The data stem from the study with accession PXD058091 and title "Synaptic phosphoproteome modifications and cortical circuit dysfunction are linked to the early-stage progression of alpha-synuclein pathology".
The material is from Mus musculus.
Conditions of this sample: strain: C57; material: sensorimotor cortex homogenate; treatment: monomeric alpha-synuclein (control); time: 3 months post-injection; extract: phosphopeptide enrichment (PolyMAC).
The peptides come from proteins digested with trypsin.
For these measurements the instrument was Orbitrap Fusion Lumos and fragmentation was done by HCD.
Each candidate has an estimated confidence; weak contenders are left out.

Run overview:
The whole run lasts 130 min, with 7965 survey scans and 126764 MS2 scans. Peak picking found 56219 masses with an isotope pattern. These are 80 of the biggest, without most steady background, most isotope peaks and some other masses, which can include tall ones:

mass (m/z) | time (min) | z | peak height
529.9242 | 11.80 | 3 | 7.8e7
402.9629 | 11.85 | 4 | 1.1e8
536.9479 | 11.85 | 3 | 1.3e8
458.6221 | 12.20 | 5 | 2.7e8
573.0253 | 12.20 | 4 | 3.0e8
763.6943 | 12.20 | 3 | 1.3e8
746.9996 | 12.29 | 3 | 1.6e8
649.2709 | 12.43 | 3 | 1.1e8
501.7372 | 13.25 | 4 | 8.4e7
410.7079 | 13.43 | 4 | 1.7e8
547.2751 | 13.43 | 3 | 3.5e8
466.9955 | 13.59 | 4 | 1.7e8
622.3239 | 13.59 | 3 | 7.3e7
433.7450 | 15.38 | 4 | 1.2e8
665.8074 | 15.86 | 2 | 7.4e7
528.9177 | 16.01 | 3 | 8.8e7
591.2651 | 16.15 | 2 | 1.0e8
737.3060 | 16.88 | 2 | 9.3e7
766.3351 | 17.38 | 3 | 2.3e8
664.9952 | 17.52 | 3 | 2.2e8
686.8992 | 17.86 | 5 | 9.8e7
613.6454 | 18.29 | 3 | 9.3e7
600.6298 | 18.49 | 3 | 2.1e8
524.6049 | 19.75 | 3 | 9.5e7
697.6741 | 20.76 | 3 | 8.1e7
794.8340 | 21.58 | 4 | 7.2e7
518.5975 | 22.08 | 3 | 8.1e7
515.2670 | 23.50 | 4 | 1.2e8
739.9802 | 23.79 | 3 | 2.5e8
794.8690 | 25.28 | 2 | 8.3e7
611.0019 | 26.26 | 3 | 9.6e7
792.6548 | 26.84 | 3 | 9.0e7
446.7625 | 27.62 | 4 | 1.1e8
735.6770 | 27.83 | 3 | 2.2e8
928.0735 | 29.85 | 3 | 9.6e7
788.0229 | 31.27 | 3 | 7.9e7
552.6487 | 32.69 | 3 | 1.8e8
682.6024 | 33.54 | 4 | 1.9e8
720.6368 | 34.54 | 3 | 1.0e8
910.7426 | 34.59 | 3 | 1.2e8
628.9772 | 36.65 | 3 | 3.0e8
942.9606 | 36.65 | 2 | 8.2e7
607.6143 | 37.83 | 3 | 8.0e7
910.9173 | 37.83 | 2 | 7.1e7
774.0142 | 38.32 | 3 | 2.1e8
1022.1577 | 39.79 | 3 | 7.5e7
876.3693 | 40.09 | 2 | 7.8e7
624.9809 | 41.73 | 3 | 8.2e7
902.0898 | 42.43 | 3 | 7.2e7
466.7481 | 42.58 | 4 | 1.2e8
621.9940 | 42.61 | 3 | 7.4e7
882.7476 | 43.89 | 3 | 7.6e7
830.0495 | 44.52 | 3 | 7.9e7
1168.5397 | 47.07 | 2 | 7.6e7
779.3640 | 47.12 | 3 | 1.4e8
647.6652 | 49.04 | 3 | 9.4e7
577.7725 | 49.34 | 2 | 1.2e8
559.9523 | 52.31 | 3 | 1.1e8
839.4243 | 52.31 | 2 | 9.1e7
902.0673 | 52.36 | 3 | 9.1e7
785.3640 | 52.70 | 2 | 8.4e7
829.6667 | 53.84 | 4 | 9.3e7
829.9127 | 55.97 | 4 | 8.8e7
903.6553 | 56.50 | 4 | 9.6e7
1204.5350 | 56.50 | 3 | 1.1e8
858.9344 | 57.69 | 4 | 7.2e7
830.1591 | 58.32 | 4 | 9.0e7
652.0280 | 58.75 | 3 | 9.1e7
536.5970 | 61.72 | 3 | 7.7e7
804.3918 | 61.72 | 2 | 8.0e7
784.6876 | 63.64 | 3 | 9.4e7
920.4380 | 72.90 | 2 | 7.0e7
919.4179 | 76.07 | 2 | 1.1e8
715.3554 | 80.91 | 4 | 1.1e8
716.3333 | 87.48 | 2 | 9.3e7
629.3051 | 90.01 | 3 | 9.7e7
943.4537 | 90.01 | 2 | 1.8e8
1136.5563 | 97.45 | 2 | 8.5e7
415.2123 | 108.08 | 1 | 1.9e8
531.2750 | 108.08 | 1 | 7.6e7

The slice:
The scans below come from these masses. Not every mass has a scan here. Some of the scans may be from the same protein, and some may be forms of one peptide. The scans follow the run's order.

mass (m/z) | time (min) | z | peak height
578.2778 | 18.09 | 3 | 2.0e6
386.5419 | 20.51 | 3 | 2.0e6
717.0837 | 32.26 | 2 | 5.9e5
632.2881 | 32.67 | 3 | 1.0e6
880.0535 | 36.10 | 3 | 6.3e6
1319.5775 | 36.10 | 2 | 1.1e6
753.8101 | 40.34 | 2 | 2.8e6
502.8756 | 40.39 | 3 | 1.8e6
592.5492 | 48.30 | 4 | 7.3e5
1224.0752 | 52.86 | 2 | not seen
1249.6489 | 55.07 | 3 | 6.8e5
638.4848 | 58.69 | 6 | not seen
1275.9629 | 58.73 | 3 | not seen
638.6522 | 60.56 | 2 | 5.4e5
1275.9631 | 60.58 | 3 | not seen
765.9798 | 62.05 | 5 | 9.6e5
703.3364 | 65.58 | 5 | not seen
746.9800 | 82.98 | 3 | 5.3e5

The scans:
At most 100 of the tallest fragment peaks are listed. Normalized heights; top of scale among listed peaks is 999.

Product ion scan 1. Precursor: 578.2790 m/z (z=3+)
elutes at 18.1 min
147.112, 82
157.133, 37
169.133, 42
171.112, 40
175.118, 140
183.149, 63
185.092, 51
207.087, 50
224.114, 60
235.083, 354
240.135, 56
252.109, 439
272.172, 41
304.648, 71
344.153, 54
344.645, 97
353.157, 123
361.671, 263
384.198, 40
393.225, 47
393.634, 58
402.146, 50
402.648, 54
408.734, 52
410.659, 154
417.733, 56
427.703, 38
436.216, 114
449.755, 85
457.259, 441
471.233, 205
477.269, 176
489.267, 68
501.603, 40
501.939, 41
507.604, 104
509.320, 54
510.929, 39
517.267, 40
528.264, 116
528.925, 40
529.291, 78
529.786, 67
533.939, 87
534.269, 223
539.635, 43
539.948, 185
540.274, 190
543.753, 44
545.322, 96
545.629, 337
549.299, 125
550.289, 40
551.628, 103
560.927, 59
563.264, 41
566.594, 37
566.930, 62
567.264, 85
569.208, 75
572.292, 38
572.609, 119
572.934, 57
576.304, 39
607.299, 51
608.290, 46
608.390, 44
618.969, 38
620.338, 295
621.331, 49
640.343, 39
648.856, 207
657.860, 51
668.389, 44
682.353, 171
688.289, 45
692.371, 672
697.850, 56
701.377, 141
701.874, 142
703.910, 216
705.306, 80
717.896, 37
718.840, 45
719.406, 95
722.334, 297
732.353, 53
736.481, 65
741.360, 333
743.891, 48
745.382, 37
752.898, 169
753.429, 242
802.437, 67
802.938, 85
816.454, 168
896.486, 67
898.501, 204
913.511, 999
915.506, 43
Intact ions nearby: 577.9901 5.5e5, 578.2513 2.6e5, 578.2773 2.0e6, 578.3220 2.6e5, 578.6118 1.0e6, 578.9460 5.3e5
Ion assignments:
* 175.118 = y1
* 436.216 = y4
* 549.299 = y5
* 620.338 = y6
* 719.406 = y7
* 816.454 = y8
* 408.734 = y8(2+)
* 913.511 = y9
* 457.259 = y9(2+)
* 697.850 = y13(2+)
* 741.360 = y14(2+)
* 252.109 = b2
* 410.659 = b7(2+)
* 896.486 = y9-NH3
* 648.856 = y13-H3PO4(2+)
* 692.371 = y14-H3PO4(2+)
* 732.353 = y14-H2O(2+)
* 235.083 = b2-NH3
* 722.334 = b7-H3PO4
* 361.671 = b7-H3PO4(2+)
* 402.146 = b7-NH3(2+)
* 224.114 = a2
* 171.112 = internal VA
Proposed peptides:
1) NHSGS(ph)RTPPVALSSSR 70%
2) NHS(ph)GSRTPPVALSSSR 15%
3) NHSGSRT(ph)PPVALSSSR 15%
The fragments leave the site open.
From: Serine/arginine repetitive matrix protein 2 (Srrm2, Q8BTI8)

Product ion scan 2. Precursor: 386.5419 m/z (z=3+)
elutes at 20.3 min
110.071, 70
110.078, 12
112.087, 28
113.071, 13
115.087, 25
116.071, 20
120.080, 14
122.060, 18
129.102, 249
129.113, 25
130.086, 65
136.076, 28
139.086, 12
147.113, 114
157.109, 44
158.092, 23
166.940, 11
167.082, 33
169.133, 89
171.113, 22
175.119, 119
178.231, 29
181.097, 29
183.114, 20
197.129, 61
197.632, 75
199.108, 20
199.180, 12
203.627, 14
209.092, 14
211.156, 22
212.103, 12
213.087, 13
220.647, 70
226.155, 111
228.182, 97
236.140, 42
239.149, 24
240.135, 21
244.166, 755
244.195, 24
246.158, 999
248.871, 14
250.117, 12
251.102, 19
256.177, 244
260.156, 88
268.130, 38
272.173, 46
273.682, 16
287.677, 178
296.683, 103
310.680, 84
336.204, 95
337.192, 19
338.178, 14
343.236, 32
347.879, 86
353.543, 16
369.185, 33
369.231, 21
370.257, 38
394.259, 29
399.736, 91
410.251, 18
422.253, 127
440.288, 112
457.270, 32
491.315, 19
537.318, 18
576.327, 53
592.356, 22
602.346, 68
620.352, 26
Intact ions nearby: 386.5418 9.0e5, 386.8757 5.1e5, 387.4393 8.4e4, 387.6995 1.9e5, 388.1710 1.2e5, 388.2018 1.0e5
Ion assignments:
* 147.113 = y1
* 244.166 = y2
* 343.236 = y3
* 440.288 = y4
* 220.647 = y4(2+)
* 256.177 = b2
* 129.102 = y1-H2O
* 130.086 = y1-NH3
* 226.155 = y2-H2O
* 239.149 = b2-NH3
* 120.080 = b2-NH3(2+)
* 336.204 = b3-NH3
* 422.253 = b4-H3PO4
* 260.156 = b5-H3PO4(2+)
* 620.352 = b6-H3PO4
* 310.680 = b6-H3PO4(2+)
* 457.270 = b9-H3PO4(2+)
* 129.113 = a1
* 228.182 = a2
* 112.087 = Imm-R-NH3
Proposed peptides:
1) RVPS(ph)PTPVPK 70%
2) RVPSPT(ph)PVPK 30%
The fragments leave the site open.
From: Serine/arginine repetitive matrix protein 2 (Srrm2, Q8BTI8)

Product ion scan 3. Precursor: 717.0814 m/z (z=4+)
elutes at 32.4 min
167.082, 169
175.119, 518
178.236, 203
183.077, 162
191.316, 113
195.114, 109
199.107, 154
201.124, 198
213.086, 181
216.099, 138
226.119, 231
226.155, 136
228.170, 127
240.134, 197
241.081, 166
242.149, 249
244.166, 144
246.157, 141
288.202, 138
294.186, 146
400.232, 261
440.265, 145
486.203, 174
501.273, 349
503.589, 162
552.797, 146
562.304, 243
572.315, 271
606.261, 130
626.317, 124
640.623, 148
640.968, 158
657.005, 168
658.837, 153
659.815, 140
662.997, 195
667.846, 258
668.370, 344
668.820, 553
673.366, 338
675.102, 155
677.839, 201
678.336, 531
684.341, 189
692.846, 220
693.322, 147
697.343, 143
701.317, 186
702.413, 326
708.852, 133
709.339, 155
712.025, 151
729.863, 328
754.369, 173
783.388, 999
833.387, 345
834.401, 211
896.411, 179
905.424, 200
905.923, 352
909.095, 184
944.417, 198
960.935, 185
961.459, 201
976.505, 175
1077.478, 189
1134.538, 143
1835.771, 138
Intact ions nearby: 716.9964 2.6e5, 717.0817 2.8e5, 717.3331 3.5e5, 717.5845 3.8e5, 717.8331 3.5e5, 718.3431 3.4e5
Ion assignments:
* 175.119 = y1
* 400.232 = y3
* 501.273 = y4
* 572.315 = y5
* 673.366 = y6
* 833.387 = y7
* 1077.478 = y9
* 228.170 = b2
* 729.863 = b14(2+)
* 944.417 = y8-H2O
Proposed peptides:
1) VKSGT(ph)PPRPGSVTNMQADEC(cam)TATPQR 50%
2) VKS(ph)GTPPRPGSVTNMQADEC(cam)TATPQR 15%
3) VKSGTPPRPGS(ph)VTNMQADEC(cam)TATPQR 15%
4) VKSGTPPRPGSVT(ph)NMQADEC(cam)TATPQR 5%
The fragments leave the site open.
From: Serine/arginine repetitive matrix protein 2 (Srrm2, Q8BTI8)

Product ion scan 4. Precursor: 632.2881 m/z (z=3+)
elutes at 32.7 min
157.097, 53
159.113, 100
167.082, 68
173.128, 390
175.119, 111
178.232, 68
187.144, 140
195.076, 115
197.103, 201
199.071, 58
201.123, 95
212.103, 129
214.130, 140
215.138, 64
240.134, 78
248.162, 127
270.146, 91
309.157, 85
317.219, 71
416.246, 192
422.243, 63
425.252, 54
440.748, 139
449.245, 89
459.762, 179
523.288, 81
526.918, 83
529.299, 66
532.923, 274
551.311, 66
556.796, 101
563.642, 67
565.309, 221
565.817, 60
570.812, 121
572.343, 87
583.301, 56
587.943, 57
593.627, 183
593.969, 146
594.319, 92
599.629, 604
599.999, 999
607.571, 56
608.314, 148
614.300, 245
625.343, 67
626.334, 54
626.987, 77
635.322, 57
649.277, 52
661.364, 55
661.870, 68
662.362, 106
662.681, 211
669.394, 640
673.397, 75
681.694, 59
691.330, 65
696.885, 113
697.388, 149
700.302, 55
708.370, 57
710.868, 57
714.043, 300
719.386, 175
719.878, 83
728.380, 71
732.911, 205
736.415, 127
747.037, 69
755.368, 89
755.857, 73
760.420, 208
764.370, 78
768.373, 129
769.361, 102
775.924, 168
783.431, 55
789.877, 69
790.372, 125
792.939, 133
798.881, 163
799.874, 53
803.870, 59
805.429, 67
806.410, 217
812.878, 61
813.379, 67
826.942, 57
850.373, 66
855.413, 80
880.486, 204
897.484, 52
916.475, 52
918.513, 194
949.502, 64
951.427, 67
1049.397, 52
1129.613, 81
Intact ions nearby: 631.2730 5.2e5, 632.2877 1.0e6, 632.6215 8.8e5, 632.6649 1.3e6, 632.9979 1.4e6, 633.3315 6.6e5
Ion assignments:
* 317.219 = y3
* 159.113 = y3(2+)
* 673.397 = y7
* 760.420 = y8
* 897.484 = y9
* 449.245 = y9(2+)
* 635.322 = y12(2+)
* 764.370 = y14(2+)
* 201.123 = b2
* 691.330 = y13-NH3(2+)
* 755.368 = y14-H2O(2+)
* 755.857 = y14-NH3(2+)
* 798.881 = y15-H3PO4(2+)
* 855.413 = y16-H3PO4(2+)
* 270.146 = b3-H3PO4
* 173.128 = a2
* 599.629 = precursor-H3PO4(3+)
Proposed peptides:
1) SLS(ph)EEKEDHSDGLAGLK 98%
From: Microtubule-associated serine/threonine-protein kinase 2 (Mast2, Q60592)

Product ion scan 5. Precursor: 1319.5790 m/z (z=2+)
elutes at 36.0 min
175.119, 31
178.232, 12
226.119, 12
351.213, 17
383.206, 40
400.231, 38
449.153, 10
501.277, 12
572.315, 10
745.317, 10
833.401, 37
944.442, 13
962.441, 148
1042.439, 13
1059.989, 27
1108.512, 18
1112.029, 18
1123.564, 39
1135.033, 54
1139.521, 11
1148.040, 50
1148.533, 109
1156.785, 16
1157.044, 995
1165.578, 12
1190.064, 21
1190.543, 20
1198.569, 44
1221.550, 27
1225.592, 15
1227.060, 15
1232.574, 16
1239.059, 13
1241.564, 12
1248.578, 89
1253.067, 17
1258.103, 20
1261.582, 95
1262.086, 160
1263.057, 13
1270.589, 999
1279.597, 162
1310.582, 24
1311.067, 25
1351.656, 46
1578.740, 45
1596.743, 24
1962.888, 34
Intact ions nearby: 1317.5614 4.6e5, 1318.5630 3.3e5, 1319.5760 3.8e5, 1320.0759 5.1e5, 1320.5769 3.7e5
Ion assignments:
* 175.119 = y1
* 400.231 = y3
* 501.277 = y4
* 572.315 = y5
* 833.401 = y7
* 962.441 = y8
* 1962.888 = y18
* 1059.989 = y19(2+)
* 1108.512 = y20(2+)
* 1157.044 = y21(2+)
* 383.206 = y3-NH3
* 944.442 = y8-H2O
* 1148.040 = y21-H2O(2+)
* 1148.533 = y21-NH3(2+)
* 1198.569 = y22-H3PO4(2+)
* 1227.060 = y23-H3PO4(2+)
* 1578.740 = b16-H3PO4
* 1270.589 = precursor-H3PO4(2+)
* 1310.582 = precursor-H2O(2+)
* 1311.067 = precursor-NH3(2+)
* 226.119 = internal PQ
* 351.213 = internal PPR
Proposed peptides:
1) SGT(ph)PPRPGSVTNMQADEC(cam)TATPQR 90%
2) S(ph)GTPPRPGSVTNMQADEC(cam)TATPQR 5%
The fragments leave the site open.
From: Serine/arginine repetitive matrix protein 2 (Srrm2, Q8BTI8)

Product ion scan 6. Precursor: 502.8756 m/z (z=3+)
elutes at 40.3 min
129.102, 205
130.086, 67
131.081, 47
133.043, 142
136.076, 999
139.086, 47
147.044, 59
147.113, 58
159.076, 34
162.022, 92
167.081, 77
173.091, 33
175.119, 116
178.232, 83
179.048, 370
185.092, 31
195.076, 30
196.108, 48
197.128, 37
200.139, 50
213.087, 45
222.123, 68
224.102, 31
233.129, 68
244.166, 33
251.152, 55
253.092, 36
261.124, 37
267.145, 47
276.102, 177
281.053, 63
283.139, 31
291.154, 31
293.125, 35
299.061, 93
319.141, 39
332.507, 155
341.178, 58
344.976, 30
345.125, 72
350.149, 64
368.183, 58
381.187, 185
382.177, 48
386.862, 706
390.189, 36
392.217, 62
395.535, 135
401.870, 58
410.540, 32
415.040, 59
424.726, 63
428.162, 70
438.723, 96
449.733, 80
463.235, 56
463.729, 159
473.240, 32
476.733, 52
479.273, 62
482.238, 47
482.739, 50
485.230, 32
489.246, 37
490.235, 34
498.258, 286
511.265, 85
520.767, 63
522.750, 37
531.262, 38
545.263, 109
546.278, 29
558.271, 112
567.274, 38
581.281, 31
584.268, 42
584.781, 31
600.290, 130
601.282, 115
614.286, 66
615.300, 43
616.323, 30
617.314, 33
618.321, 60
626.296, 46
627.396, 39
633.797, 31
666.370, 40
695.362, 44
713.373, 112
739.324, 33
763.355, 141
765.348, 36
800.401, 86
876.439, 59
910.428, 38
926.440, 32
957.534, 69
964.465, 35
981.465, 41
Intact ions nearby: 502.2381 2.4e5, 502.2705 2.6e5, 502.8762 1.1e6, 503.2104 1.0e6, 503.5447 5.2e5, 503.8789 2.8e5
Ion assignments:
* 179.048 = y1
* 276.102 = y2
* 261.124 = b2
* 626.296 = b5
* 763.355 = b6
* 382.177 = b6(2+)
* 876.439 = b7
* 438.723 = b7(2+)
* 482.238 = b8(2+)
* 345.125 = y3-H3PO4
* 567.274 = b10-H3PO4(2+)
* 233.129 = a2
* 350.149 = internal PDH
* 463.235 = internal PDHL
* 600.290 = internal PDHLH
* 713.373 = internal PDHLHI
* 133.043 = Imm-C(cam)
* 136.076 = Imm-Y
* 482.739 = b8(2+)+i
Proposed peptides:
1) YPDHLHISTS(ph)PC(cam) 85%
2) YPDHLHIST(ph)SPC(cam) 10%
The fragments leave the site open.
From: Voltage-dependent calcium channel gamma-7 subunit (Cacng7, P62956)

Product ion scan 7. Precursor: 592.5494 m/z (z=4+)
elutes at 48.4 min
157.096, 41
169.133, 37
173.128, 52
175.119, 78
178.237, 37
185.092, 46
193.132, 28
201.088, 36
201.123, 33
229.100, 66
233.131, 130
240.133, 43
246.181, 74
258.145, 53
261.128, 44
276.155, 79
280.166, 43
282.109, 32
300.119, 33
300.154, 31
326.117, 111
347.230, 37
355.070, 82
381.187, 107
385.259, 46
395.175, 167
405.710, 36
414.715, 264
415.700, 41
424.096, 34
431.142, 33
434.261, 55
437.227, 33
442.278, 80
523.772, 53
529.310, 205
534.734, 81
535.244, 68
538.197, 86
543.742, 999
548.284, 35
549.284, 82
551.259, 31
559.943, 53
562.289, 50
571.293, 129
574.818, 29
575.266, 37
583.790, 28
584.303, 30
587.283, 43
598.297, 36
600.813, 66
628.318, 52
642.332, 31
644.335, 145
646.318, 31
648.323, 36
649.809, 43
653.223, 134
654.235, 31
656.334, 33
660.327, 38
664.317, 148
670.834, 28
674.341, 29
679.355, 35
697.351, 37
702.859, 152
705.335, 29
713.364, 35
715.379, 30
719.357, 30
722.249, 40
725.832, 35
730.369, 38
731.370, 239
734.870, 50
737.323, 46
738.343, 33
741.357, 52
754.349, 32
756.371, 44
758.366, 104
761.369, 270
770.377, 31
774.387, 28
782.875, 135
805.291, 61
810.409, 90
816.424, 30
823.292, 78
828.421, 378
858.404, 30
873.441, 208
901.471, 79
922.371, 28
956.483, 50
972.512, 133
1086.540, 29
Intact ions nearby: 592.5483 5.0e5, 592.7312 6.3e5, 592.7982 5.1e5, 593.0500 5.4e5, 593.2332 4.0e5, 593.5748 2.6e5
Ion assignments:
* 175.119 = y1
* 385.259 = y3
* 193.132 = y3(2+)
* 442.278 = y4
* 529.310 = y5
* 644.335 = y6
* 731.370 = y7
* 828.421 = y8
* 414.715 = y8(2+)
* 956.483 = y10
* 873.441 = y17(2+)
* 551.259 = b5
* 737.323 = b7
* 642.332 = b12(2+)
* 734.870 = b14(2+)
* 770.377 = b15(2+)
* 713.364 = y7-H2O
* 810.409 = y8-H2O
* 405.710 = y8-H2O(2+)
* 697.351 = b13-H2O(2+)
* 761.369 = b15-H2O(2+)
* 258.145 = a3
* 282.109 = internal PSD-H2O
* 300.119 = internal PSD
Proposed peptides:
1) LGDQHADKAFSIQGAPSDSGPLR 99%
From: Amphiphysin (Amph, Q7TQF7)

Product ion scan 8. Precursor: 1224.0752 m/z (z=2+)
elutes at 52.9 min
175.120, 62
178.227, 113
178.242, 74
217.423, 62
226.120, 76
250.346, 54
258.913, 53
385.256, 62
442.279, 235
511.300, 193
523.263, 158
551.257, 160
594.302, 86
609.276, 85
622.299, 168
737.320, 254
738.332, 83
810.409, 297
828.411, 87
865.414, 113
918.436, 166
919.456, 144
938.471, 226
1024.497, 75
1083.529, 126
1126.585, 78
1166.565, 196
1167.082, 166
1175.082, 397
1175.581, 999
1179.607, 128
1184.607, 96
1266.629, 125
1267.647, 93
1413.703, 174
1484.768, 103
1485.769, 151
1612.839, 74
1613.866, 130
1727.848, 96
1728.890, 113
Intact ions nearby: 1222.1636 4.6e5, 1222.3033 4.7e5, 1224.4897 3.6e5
Against scan 7, the neutral mass is about 79.97 Da heavier. Recurring here: scan 7's b5, b7, y1, y3 and y4. Shifted by that mass: scan 7's y5 to 609.276.
Ion assignments:
* 175.120 = y1
* 385.256 = y3
* 442.279 = y4
* 609.276 = y5
* 551.257 = b5
* 622.299 = b6
* 737.320 = b7
* 865.414 = b8
* 1083.529 = b10
* 511.300 = y5-H3PO4
* 810.409 = y8-H3PO4
* 938.471 = y10-H3PO4
* 1179.607 = y12-H3PO4
* 1413.703 = y14-H3PO4
* 1484.768 = y15-H3PO4
* 1612.839 = y16-H3PO4
* 1727.848 = y17-H3PO4
* 918.436 = b9-H2O
* 1266.629 = b12-NH3
* 523.263 = a5
* 594.302 = a6
* 1175.082 = precursor-H3PO4(2+)
* 226.120 = internal GAP
* 1175.581 = precursor-H3PO4(2+)+i
* 1485.769 = y15-H3PO4+i
Proposed peptides:
1) LGDQHADKAFSIQGAPSDS(ph)GPLR 99%
From: Amphiphysin (Amph, Q7TQF7)

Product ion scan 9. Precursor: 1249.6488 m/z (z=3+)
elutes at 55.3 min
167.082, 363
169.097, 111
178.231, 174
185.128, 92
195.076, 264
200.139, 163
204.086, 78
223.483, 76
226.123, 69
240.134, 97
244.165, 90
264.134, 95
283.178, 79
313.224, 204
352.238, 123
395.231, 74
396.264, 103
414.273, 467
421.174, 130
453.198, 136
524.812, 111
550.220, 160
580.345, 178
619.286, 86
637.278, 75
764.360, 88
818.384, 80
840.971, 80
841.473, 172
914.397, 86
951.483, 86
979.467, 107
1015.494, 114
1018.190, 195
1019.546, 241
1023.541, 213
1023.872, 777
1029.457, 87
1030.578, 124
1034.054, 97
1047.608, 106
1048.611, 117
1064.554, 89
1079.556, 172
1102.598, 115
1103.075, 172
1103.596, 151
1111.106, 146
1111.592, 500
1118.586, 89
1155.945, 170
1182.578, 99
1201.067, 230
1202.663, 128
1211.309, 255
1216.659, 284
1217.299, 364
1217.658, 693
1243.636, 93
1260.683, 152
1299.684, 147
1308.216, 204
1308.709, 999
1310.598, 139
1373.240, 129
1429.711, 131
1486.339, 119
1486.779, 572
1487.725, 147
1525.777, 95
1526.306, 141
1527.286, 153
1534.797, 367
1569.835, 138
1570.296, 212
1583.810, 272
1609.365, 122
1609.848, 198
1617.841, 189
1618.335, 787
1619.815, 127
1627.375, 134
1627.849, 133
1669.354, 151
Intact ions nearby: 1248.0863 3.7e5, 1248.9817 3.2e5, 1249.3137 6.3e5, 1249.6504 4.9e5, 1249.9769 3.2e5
Ion assignments:
* 1047.608 = y10
* 1019.546 = y20(2+)
* 1111.592 = y22(2+)
* 1216.659 = y24(2+)
* 185.128 = b2
* 313.224 = b3
* 414.273 = b4
* 1030.578 = y10-NH3
* 1103.075 = y22-NH3(2+)
* 1299.684 = y26-H3PO4(2+)
* 1525.777 = y30-H3PO4(2+)
* 1617.841 = y32-H3PO4(2+)
* 396.264 = b4-H2O
* 580.345 = b6-H2O
* 1243.636 = precursor-NH3(3+)
* 240.134 = internal APA
* 395.231 = internal PLPS
* 453.198 = internal PPEE
* 1048.611 = y10+i
* 1618.335 = y32-H3PO4(2+)+i
Proposed peptides:
1) IAKTPSPPEEPS(ph)PLPSPTASPN(deam)HTLAPASPAPVRPR isolated at M+1 85%
2) something unlisted 15%
From: Amphiphysin (Amph, Q7TQF7)

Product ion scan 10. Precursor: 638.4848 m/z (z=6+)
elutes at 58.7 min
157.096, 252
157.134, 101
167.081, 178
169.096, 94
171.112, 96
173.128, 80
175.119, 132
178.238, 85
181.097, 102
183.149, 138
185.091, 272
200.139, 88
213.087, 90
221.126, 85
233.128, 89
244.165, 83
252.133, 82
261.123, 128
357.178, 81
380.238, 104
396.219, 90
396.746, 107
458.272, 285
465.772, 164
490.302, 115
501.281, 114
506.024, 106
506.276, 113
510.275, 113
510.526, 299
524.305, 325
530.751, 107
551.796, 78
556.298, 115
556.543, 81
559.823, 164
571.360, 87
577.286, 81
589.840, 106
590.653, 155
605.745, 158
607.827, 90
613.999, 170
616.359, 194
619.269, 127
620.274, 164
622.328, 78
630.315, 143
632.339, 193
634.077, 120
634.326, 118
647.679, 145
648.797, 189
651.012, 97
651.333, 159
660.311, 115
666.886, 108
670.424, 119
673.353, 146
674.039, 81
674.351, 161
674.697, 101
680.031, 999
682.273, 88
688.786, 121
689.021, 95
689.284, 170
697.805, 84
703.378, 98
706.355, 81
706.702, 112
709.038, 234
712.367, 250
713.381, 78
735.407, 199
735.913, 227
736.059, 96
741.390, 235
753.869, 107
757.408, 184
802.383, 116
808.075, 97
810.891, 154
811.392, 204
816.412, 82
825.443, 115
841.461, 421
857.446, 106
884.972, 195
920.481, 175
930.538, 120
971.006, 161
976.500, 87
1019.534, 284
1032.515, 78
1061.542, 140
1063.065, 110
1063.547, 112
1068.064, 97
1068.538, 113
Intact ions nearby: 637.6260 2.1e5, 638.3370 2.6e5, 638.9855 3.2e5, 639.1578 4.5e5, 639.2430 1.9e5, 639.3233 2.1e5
Ion assignments:
* 175.119 = y1
* 396.746 = y7(2+)
* 524.305 = y10(2+)
* 559.823 = y11(2+)
* 616.359 = y12(2+)
* 666.886 = y13(2+)
* 735.407 = y14(2+)
* 841.461 = y16(2+)
* 884.972 = y17(2+)
* 920.481 = y18(2+)
* 613.999 = y18(3+)
* 971.006 = y19(2+)
* 647.679 = y19(3+)
* 1019.534 = y20(2+)
* 680.031 = y20(3+)
* 811.392 = b15(2+)
* 648.797 = b12-H2O(2+)
* 697.805 = b13-NH3(2+)
* 753.869 = b14-H2O(2+)
* 802.383 = b15-H2O(2+)
* 157.134 = a2
* 357.178 = internal PTAS
* 735.913 = y14(2+)+i
Proposed peptides:
1) IAKTPSPPEEPS(ph)PLPS(ph)PTASPN(deam)HTLAPASPAPVRPR 80%
2) something unlisted 20%
From: Amphiphysin (Amph, Q7TQF7), if the peptide is right

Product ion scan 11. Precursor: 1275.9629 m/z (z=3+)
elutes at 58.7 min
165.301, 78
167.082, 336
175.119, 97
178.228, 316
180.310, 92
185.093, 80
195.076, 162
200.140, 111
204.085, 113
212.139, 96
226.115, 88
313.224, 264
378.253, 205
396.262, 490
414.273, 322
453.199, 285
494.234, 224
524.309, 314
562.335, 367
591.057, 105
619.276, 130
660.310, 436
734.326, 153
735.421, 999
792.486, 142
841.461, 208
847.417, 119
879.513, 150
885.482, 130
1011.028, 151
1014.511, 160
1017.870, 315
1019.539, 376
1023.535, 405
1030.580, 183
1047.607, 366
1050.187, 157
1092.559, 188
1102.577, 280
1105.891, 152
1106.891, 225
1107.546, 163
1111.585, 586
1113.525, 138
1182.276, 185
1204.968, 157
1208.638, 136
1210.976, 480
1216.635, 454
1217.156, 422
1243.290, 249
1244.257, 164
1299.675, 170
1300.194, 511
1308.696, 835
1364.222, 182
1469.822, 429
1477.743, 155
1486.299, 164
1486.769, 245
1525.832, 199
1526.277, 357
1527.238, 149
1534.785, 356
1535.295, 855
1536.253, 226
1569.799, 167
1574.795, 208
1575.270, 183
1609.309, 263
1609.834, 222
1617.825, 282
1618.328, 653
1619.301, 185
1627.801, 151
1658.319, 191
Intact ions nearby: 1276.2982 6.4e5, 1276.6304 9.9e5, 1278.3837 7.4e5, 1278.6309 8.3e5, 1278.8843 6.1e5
Ion assignments:
* 175.119 = y1
* 792.486 = y7
* 879.513 = y8
* 1047.607 = y10
* 524.309 = y10(2+)
* 1469.822 = y14
* 735.421 = y14(2+)
* 841.461 = y16(2+)
* 1019.539 = y20(2+)
* 1111.585 = y22(2+)
* 1216.635 = y24(2+)
* 1477.743 = y28(2+)
* 1526.277 = y29(2+)
* 1574.795 = y30(2+)
* 313.224 = b3
* 494.234 = b4
* 1030.580 = y10-NH3
* 1011.028 = y20-NH3(2+)
* 1102.577 = y22-H2O(2+)
* 1299.675 = y26-H3PO4(2+)
* 1364.222 = y27-H3PO4(2+)
* 1609.309 = y31-H2O(2+)
* 1617.825 = y32-H3PO4(2+)
* 1658.319 = y32-NH3(2+)
* 396.262 = b4-H3PO4
* 660.310 = b6-H2O
* 1243.290 = precursor-H3PO4(3+)
* 167.082 = internal PS-H2O
* 185.093 = internal PS
* 200.140 = internal AK
* 453.199 = internal PPEE
* 1618.328 = y32-H3PO4(2+)+i
Proposed peptides:
1) IAKT(ph)PSPPEEPS(ph)PLPSPTASPN(deam)HTLAPASPAPVRPR 90%
From: Amphiphysin (Amph, Q7TQF7)

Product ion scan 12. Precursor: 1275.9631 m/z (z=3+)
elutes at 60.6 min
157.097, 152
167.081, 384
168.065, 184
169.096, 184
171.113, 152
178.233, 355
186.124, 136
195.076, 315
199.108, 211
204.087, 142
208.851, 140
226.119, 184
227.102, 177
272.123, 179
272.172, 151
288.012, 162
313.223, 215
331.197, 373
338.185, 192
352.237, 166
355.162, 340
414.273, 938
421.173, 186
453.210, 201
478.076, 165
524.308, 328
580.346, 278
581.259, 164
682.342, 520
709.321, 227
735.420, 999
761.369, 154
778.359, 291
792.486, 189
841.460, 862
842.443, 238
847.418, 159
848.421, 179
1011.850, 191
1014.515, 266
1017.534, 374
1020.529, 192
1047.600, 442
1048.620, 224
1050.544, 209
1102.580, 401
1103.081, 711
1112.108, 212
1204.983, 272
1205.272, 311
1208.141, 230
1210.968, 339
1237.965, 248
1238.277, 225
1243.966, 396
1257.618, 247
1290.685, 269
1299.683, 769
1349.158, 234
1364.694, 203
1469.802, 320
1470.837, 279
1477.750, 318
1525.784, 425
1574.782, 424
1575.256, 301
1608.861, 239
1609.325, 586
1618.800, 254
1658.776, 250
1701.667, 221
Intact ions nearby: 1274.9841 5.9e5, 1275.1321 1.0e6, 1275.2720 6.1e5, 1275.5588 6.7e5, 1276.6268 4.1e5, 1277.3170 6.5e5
The same precursor as scan 11, but 2 min later. A modification may sit on another residue here, which would move the fragments between the two sites. Shared peaks include that scan's b3, y7, y10, y10(2+), y14(2+), y16(2+) and y30(2+).
Ion assignments:
* 272.172 = y2
* 792.486 = y7
* 1047.600 = y10
* 524.308 = y10(2+)
* 735.420 = y14(2+)
* 841.460 = y16(2+)
* 1574.782 = y30(2+)
* 313.223 = b3
* 414.273 = b4
* 1102.580 = y22-H2O(2+)
* 1103.081 = y22-NH3(2+)
* 1208.141 = y24-NH3(2+)
* 1299.683 = y26-H3PO4(2+)
* 1525.784 = y30-H3PO4(2+)
* 580.346 = b6-H3PO4
Proposed peptides:
1) IAKTPS(ph)PPEEPS(ph)PLPSPTASPN(deam)HTLAPASPAPVRPR 90%
From: Amphiphysin (Amph, Q7TQF7)

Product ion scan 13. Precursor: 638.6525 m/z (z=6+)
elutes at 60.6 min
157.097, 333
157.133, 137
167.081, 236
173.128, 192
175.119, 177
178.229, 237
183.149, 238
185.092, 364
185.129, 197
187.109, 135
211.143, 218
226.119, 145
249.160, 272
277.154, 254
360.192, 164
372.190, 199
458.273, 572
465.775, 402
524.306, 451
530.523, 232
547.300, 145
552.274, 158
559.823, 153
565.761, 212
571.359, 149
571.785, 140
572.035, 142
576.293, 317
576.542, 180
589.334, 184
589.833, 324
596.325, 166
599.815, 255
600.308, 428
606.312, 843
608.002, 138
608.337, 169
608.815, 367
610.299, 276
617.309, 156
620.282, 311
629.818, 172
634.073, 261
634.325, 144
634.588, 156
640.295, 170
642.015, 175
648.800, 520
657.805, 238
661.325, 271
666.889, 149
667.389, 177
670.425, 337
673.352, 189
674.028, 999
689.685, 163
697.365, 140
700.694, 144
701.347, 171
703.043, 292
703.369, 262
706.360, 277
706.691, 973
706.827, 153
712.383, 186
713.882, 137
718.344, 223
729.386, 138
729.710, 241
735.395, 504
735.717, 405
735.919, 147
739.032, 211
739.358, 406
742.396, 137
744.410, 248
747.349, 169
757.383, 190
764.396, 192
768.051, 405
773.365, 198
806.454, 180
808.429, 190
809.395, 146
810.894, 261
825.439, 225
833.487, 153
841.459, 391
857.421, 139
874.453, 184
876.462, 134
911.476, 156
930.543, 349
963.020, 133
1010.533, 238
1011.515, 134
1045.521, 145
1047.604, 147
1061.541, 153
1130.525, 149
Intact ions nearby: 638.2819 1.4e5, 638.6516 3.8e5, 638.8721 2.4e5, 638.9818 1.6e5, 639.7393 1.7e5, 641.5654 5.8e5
Ion assignments:
* 175.119 = y1
* 1047.604 = y10
* 524.306 = y10(2+)
* 559.823 = y11(2+)
* 666.889 = y13(2+)
* 841.459 = y16(2+)
* 768.051 = y22(3+)
* 185.129 = b2
* 1130.525 = b10
* 565.761 = b10(2+)
* 657.805 = b12(2+)
* 876.462 = y17-NH3(2+)
* 1010.533 = y20-H2O(2+)
* 608.815 = b12-H3PO4(2+)
* 648.800 = b12-H2O(2+)
* 713.882 = b14-H3PO4(2+)
* 157.133 = a2
* 667.389 = y13(2+)+i
Proposed peptides:
1) IAKT(ph)PSPPEEPSPLPS(ph)PTASPN(deam)HTLAPASPAPVRPR isolated at M+1 40%
2) something unlisted 60%
From: Amphiphysin (Amph, Q7TQF7), if the peptide is right

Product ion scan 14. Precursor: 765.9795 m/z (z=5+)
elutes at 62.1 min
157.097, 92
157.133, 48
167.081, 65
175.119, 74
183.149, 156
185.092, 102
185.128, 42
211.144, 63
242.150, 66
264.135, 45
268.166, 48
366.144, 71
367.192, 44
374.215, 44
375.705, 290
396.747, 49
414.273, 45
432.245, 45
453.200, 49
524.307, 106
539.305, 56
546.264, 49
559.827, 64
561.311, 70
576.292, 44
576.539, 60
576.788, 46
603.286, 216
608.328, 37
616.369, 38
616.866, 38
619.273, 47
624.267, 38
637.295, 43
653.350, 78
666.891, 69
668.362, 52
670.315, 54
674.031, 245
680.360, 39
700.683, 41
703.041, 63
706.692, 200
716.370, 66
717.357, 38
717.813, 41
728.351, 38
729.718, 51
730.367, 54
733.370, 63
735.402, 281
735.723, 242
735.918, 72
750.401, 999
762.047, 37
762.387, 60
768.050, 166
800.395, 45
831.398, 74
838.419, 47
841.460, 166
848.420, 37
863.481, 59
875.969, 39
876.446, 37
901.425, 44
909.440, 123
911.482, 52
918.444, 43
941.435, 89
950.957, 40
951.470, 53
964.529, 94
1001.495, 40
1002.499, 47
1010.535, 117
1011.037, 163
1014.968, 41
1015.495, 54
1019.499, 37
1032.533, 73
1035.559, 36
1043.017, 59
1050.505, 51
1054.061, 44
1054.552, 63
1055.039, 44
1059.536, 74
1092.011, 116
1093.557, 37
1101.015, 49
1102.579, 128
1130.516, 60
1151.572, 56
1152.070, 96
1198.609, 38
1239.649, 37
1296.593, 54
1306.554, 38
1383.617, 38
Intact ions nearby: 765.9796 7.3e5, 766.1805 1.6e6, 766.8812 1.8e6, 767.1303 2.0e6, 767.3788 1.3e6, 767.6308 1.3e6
Ion assignments:
* 175.119 = y1
* 396.747 = y7(2+)
* 524.307 = y10(2+)
* 559.827 = y11(2+)
* 616.369 = y12(2+)
* 666.891 = y13(2+)
* 185.128 = b2
* 414.273 = b4
* 1130.516 = b10
* 875.969 = y17-NH3(2+)
* 1010.535 = y20-NH3(2+)
* 1054.061 = y21-NH3(2+)
* 1102.579 = y22-NH3(2+)
* 1032.533 = b10-H3PO4
* 1296.593 = b12-H3PO4
* 157.133 = a2
* 616.866 = y12(2+)+i
* 1011.037 = y20-NH3(2+)+i
Proposed peptides:
1) IAKTPS(ph)PPEEPS(ph)PLPSPTASPNHTLAPASPAPVRPR isolated at M+1 25%
2) IAKTPS(ph)PPEEPSPLPSPTAS(ph)PNHTLAPASPAPVRPR isolated at M+1 20%
3) IAKTPS(ph)PPEEPSPLPS(ph)PTASPNHTLAPASPAPVRPR isolated at M+1 20%
4) IAKTPSPPEEPSPLPSPT(ph)AS(ph)PN(deam)HTLAPASPAPVRPR 10%
5) something unlisted 25%
From: Amphiphysin (Amph, Q7TQF7), if the peptide is right

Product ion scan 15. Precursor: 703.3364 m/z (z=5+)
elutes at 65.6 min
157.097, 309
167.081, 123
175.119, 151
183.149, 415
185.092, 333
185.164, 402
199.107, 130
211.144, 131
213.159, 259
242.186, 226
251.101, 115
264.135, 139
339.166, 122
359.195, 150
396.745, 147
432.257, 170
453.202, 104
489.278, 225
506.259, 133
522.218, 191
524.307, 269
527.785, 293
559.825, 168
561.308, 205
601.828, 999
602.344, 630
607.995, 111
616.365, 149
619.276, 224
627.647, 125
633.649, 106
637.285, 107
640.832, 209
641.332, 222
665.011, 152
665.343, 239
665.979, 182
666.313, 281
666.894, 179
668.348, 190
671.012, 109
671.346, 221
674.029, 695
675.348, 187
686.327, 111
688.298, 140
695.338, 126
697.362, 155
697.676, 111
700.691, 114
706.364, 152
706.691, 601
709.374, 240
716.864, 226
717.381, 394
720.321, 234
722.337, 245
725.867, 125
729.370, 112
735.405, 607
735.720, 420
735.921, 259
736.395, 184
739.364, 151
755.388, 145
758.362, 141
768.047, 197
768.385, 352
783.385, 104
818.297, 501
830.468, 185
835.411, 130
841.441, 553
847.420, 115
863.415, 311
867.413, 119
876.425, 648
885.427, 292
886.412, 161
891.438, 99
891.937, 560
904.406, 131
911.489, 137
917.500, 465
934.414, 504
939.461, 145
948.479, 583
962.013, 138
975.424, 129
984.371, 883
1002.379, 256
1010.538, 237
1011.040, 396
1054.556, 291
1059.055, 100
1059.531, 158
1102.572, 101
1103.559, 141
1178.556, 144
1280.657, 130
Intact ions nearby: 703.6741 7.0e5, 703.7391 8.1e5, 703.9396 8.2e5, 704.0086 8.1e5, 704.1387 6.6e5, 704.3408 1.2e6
Ion assignments:
* 175.119 = y1
* 396.745 = y7(2+)
* 524.307 = y10(2+)
* 559.825 = y11(2+)
* 616.365 = y12(2+)
* 666.894 = y13(2+)
* 706.364 = y20(3+)
* 199.107 = b2
* 818.297 = b7
* 1002.379 = b9
* 720.321 = b7-H3PO4
* 904.406 = b9-H3PO4
* 984.371 = b9-H2O
Proposed peptides:
1) TPS(ph)PPEEPSPLPSPTAS(ph)PNHTLAPASPAPVRPR 45%
2) TPS(ph)PPEEPSPLPS(ph)PTASPNHTLAPASPAPVRPR 30%
3) TPS(ph)PPEEPSPLPSPT(ph)ASPNHTLAPASPAPVRPR 5%
4) something unlisted 20%
The fragments leave the site open.
From: Amphiphysin (Amph, Q7TQF7)

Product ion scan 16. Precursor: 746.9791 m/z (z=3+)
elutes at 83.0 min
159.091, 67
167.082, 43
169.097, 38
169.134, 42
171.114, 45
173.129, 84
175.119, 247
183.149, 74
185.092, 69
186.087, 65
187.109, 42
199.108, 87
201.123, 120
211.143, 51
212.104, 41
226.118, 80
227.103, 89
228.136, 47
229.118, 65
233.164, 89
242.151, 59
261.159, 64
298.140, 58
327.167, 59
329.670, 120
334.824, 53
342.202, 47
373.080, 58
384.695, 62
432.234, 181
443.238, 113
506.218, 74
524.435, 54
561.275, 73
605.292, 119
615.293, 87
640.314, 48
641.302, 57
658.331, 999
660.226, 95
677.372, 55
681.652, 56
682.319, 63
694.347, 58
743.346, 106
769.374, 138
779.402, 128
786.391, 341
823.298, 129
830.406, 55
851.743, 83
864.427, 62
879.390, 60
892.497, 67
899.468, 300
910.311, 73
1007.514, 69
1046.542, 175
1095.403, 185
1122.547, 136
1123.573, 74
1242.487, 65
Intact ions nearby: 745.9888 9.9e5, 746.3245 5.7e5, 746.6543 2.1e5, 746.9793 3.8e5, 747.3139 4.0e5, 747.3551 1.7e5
Ion assignments:
* 175.119 = y1
* 432.234 = y3
* 561.275 = y4
* 658.331 = y5
* 329.670 = y5(2+)
* 786.391 = y6
* 899.468 = y7
* 1046.542 = y8
* 201.123 = b2
* 640.314 = y5-H2O
* 641.302 = y5-NH3
* 769.374 = y6-NH3
* 384.695 = y6-H2O(2+)
* 298.140 = b3-H2O
* 660.226 = b6-H3PO4
* 823.298 = b7-H3PO4
* 910.311 = b8-H3PO4
* 1095.403 = b10-H3PO4
* 1242.487 = b11-H3PO4
* 173.129 = a2
* 186.087 = internal GQ
* 199.108 = internal PE-CO
* 226.118 = internal QP
* 227.103 = internal PE
* 233.164 = internal FL-CO
* 242.151 = internal LQ
* 261.159 = internal FL
* 159.091 = Imm-W
Proposed peptides:
1) LSDC(cam)S(ph)DYSGQFLQPEAWR 65%
2) LSDC(cam)SDYS(ph)GQFLQPEAWR 20%
3) LS(ph)DC(cam)SDYSGQFLQPEAWR 15%
The fragments leave the site open.
From: Voltage-dependent calcium channel gamma-7 subunit (Cacng7, P62956)

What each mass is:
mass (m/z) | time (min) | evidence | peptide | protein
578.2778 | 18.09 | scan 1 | NHSGS(ph)RTPPVALSSSR (site uncertain) | Srrm2
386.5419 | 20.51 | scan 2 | RVPS(ph)PTPVPK (site uncertain) | Srrm2
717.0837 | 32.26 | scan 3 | VKSGT(ph)PPRPGSVTNMQADEC(cam)TATPQR (site uncertain) | Srrm2
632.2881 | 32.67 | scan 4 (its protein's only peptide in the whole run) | SLS(ph)EEKEDHSDGLAGLK | Mast2 (rests on one peptide)
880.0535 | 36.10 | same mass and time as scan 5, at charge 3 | SGT(ph)PPRPGSVTNMQADEC(cam)TATPQR (site uncertain) | Srrm2
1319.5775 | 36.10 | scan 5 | SGT(ph)PPRPGSVTNMQADEC(cam)TATPQR (site uncertain) | Srrm2
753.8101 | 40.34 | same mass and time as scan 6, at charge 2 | YPDHLHISTS(ph)PC(cam) (site uncertain) | Cacng7
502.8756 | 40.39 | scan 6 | YPDHLHISTS(ph)PC(cam) (site uncertain) | Cacng7
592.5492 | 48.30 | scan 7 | LGDQHADKAFSIQGAPSDSGPLR | Amph
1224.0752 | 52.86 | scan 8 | LGDQHADKAFSIQGAPSDS(ph)GPLR | Amph
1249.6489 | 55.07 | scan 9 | IAKTPSPPEEPS(ph)PLPSPTASPN(deam)HTLAPASPAPVRPR isolated at M+1 | Amph
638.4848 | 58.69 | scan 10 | IAKTPSPPEEPS(ph)PLPS(ph)PTASPN(deam)HTLAPASPAPVRPR (uncertain) | Amph, if the peptide is right
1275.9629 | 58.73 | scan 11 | IAKT(ph)PSPPEEPS(ph)PLPSPTASPN(deam)HTLAPASPAPVRPR | Amph
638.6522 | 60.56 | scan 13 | IAKT(ph)PSPPEEPSPLPS(ph)PTASPN(deam)HTLAPASPAPVRPR isolated at M+1 (only a guess) | Amph, if the peptide is right
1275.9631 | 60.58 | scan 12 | IAKTPS(ph)PPEEPS(ph)PLPSPTASPN(deam)HTLAPASPAPVRPR | Amph
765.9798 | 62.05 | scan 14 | IAKTPS(ph)PPEEPS(ph)PLPSPTASPNHTLAPASPAPVRPR isolated at M+1 (only a guess) | Amph, if the peptide is right
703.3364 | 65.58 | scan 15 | TPS(ph)PPEEPSPLPSPTAS(ph)PNHTLAPASPAPVRPR (site uncertain) | Amph
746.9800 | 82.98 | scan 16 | LSDC(cam)S(ph)DYSGQFLQPEAWR (site uncertain) | Cacng7

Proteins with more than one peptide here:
- Scans 1, 2, 3 and 5: 4 peptides of Serine/arginine repetitive matrix protein 2 (Srrm2, Q8BTI8). These scans cover residues 819-844, 2050-2065 and 2532-2541 of its 2703 residues.
- Scans 6 and 16: 2 peptides of Voltage-dependent calcium channel gamma-7 subunit (Cacng7, P62956). These scans cover residues 221-238 and 264-275 of its 275 residues.
- Scans 7, 8, 9, 11, 12 and 15: 3 peptides of Amphiphysin (Amph, Q7TQF7). These scans cover residues 234-292 of its 686 residues. Scans 10, 13 and 14 may belong here too.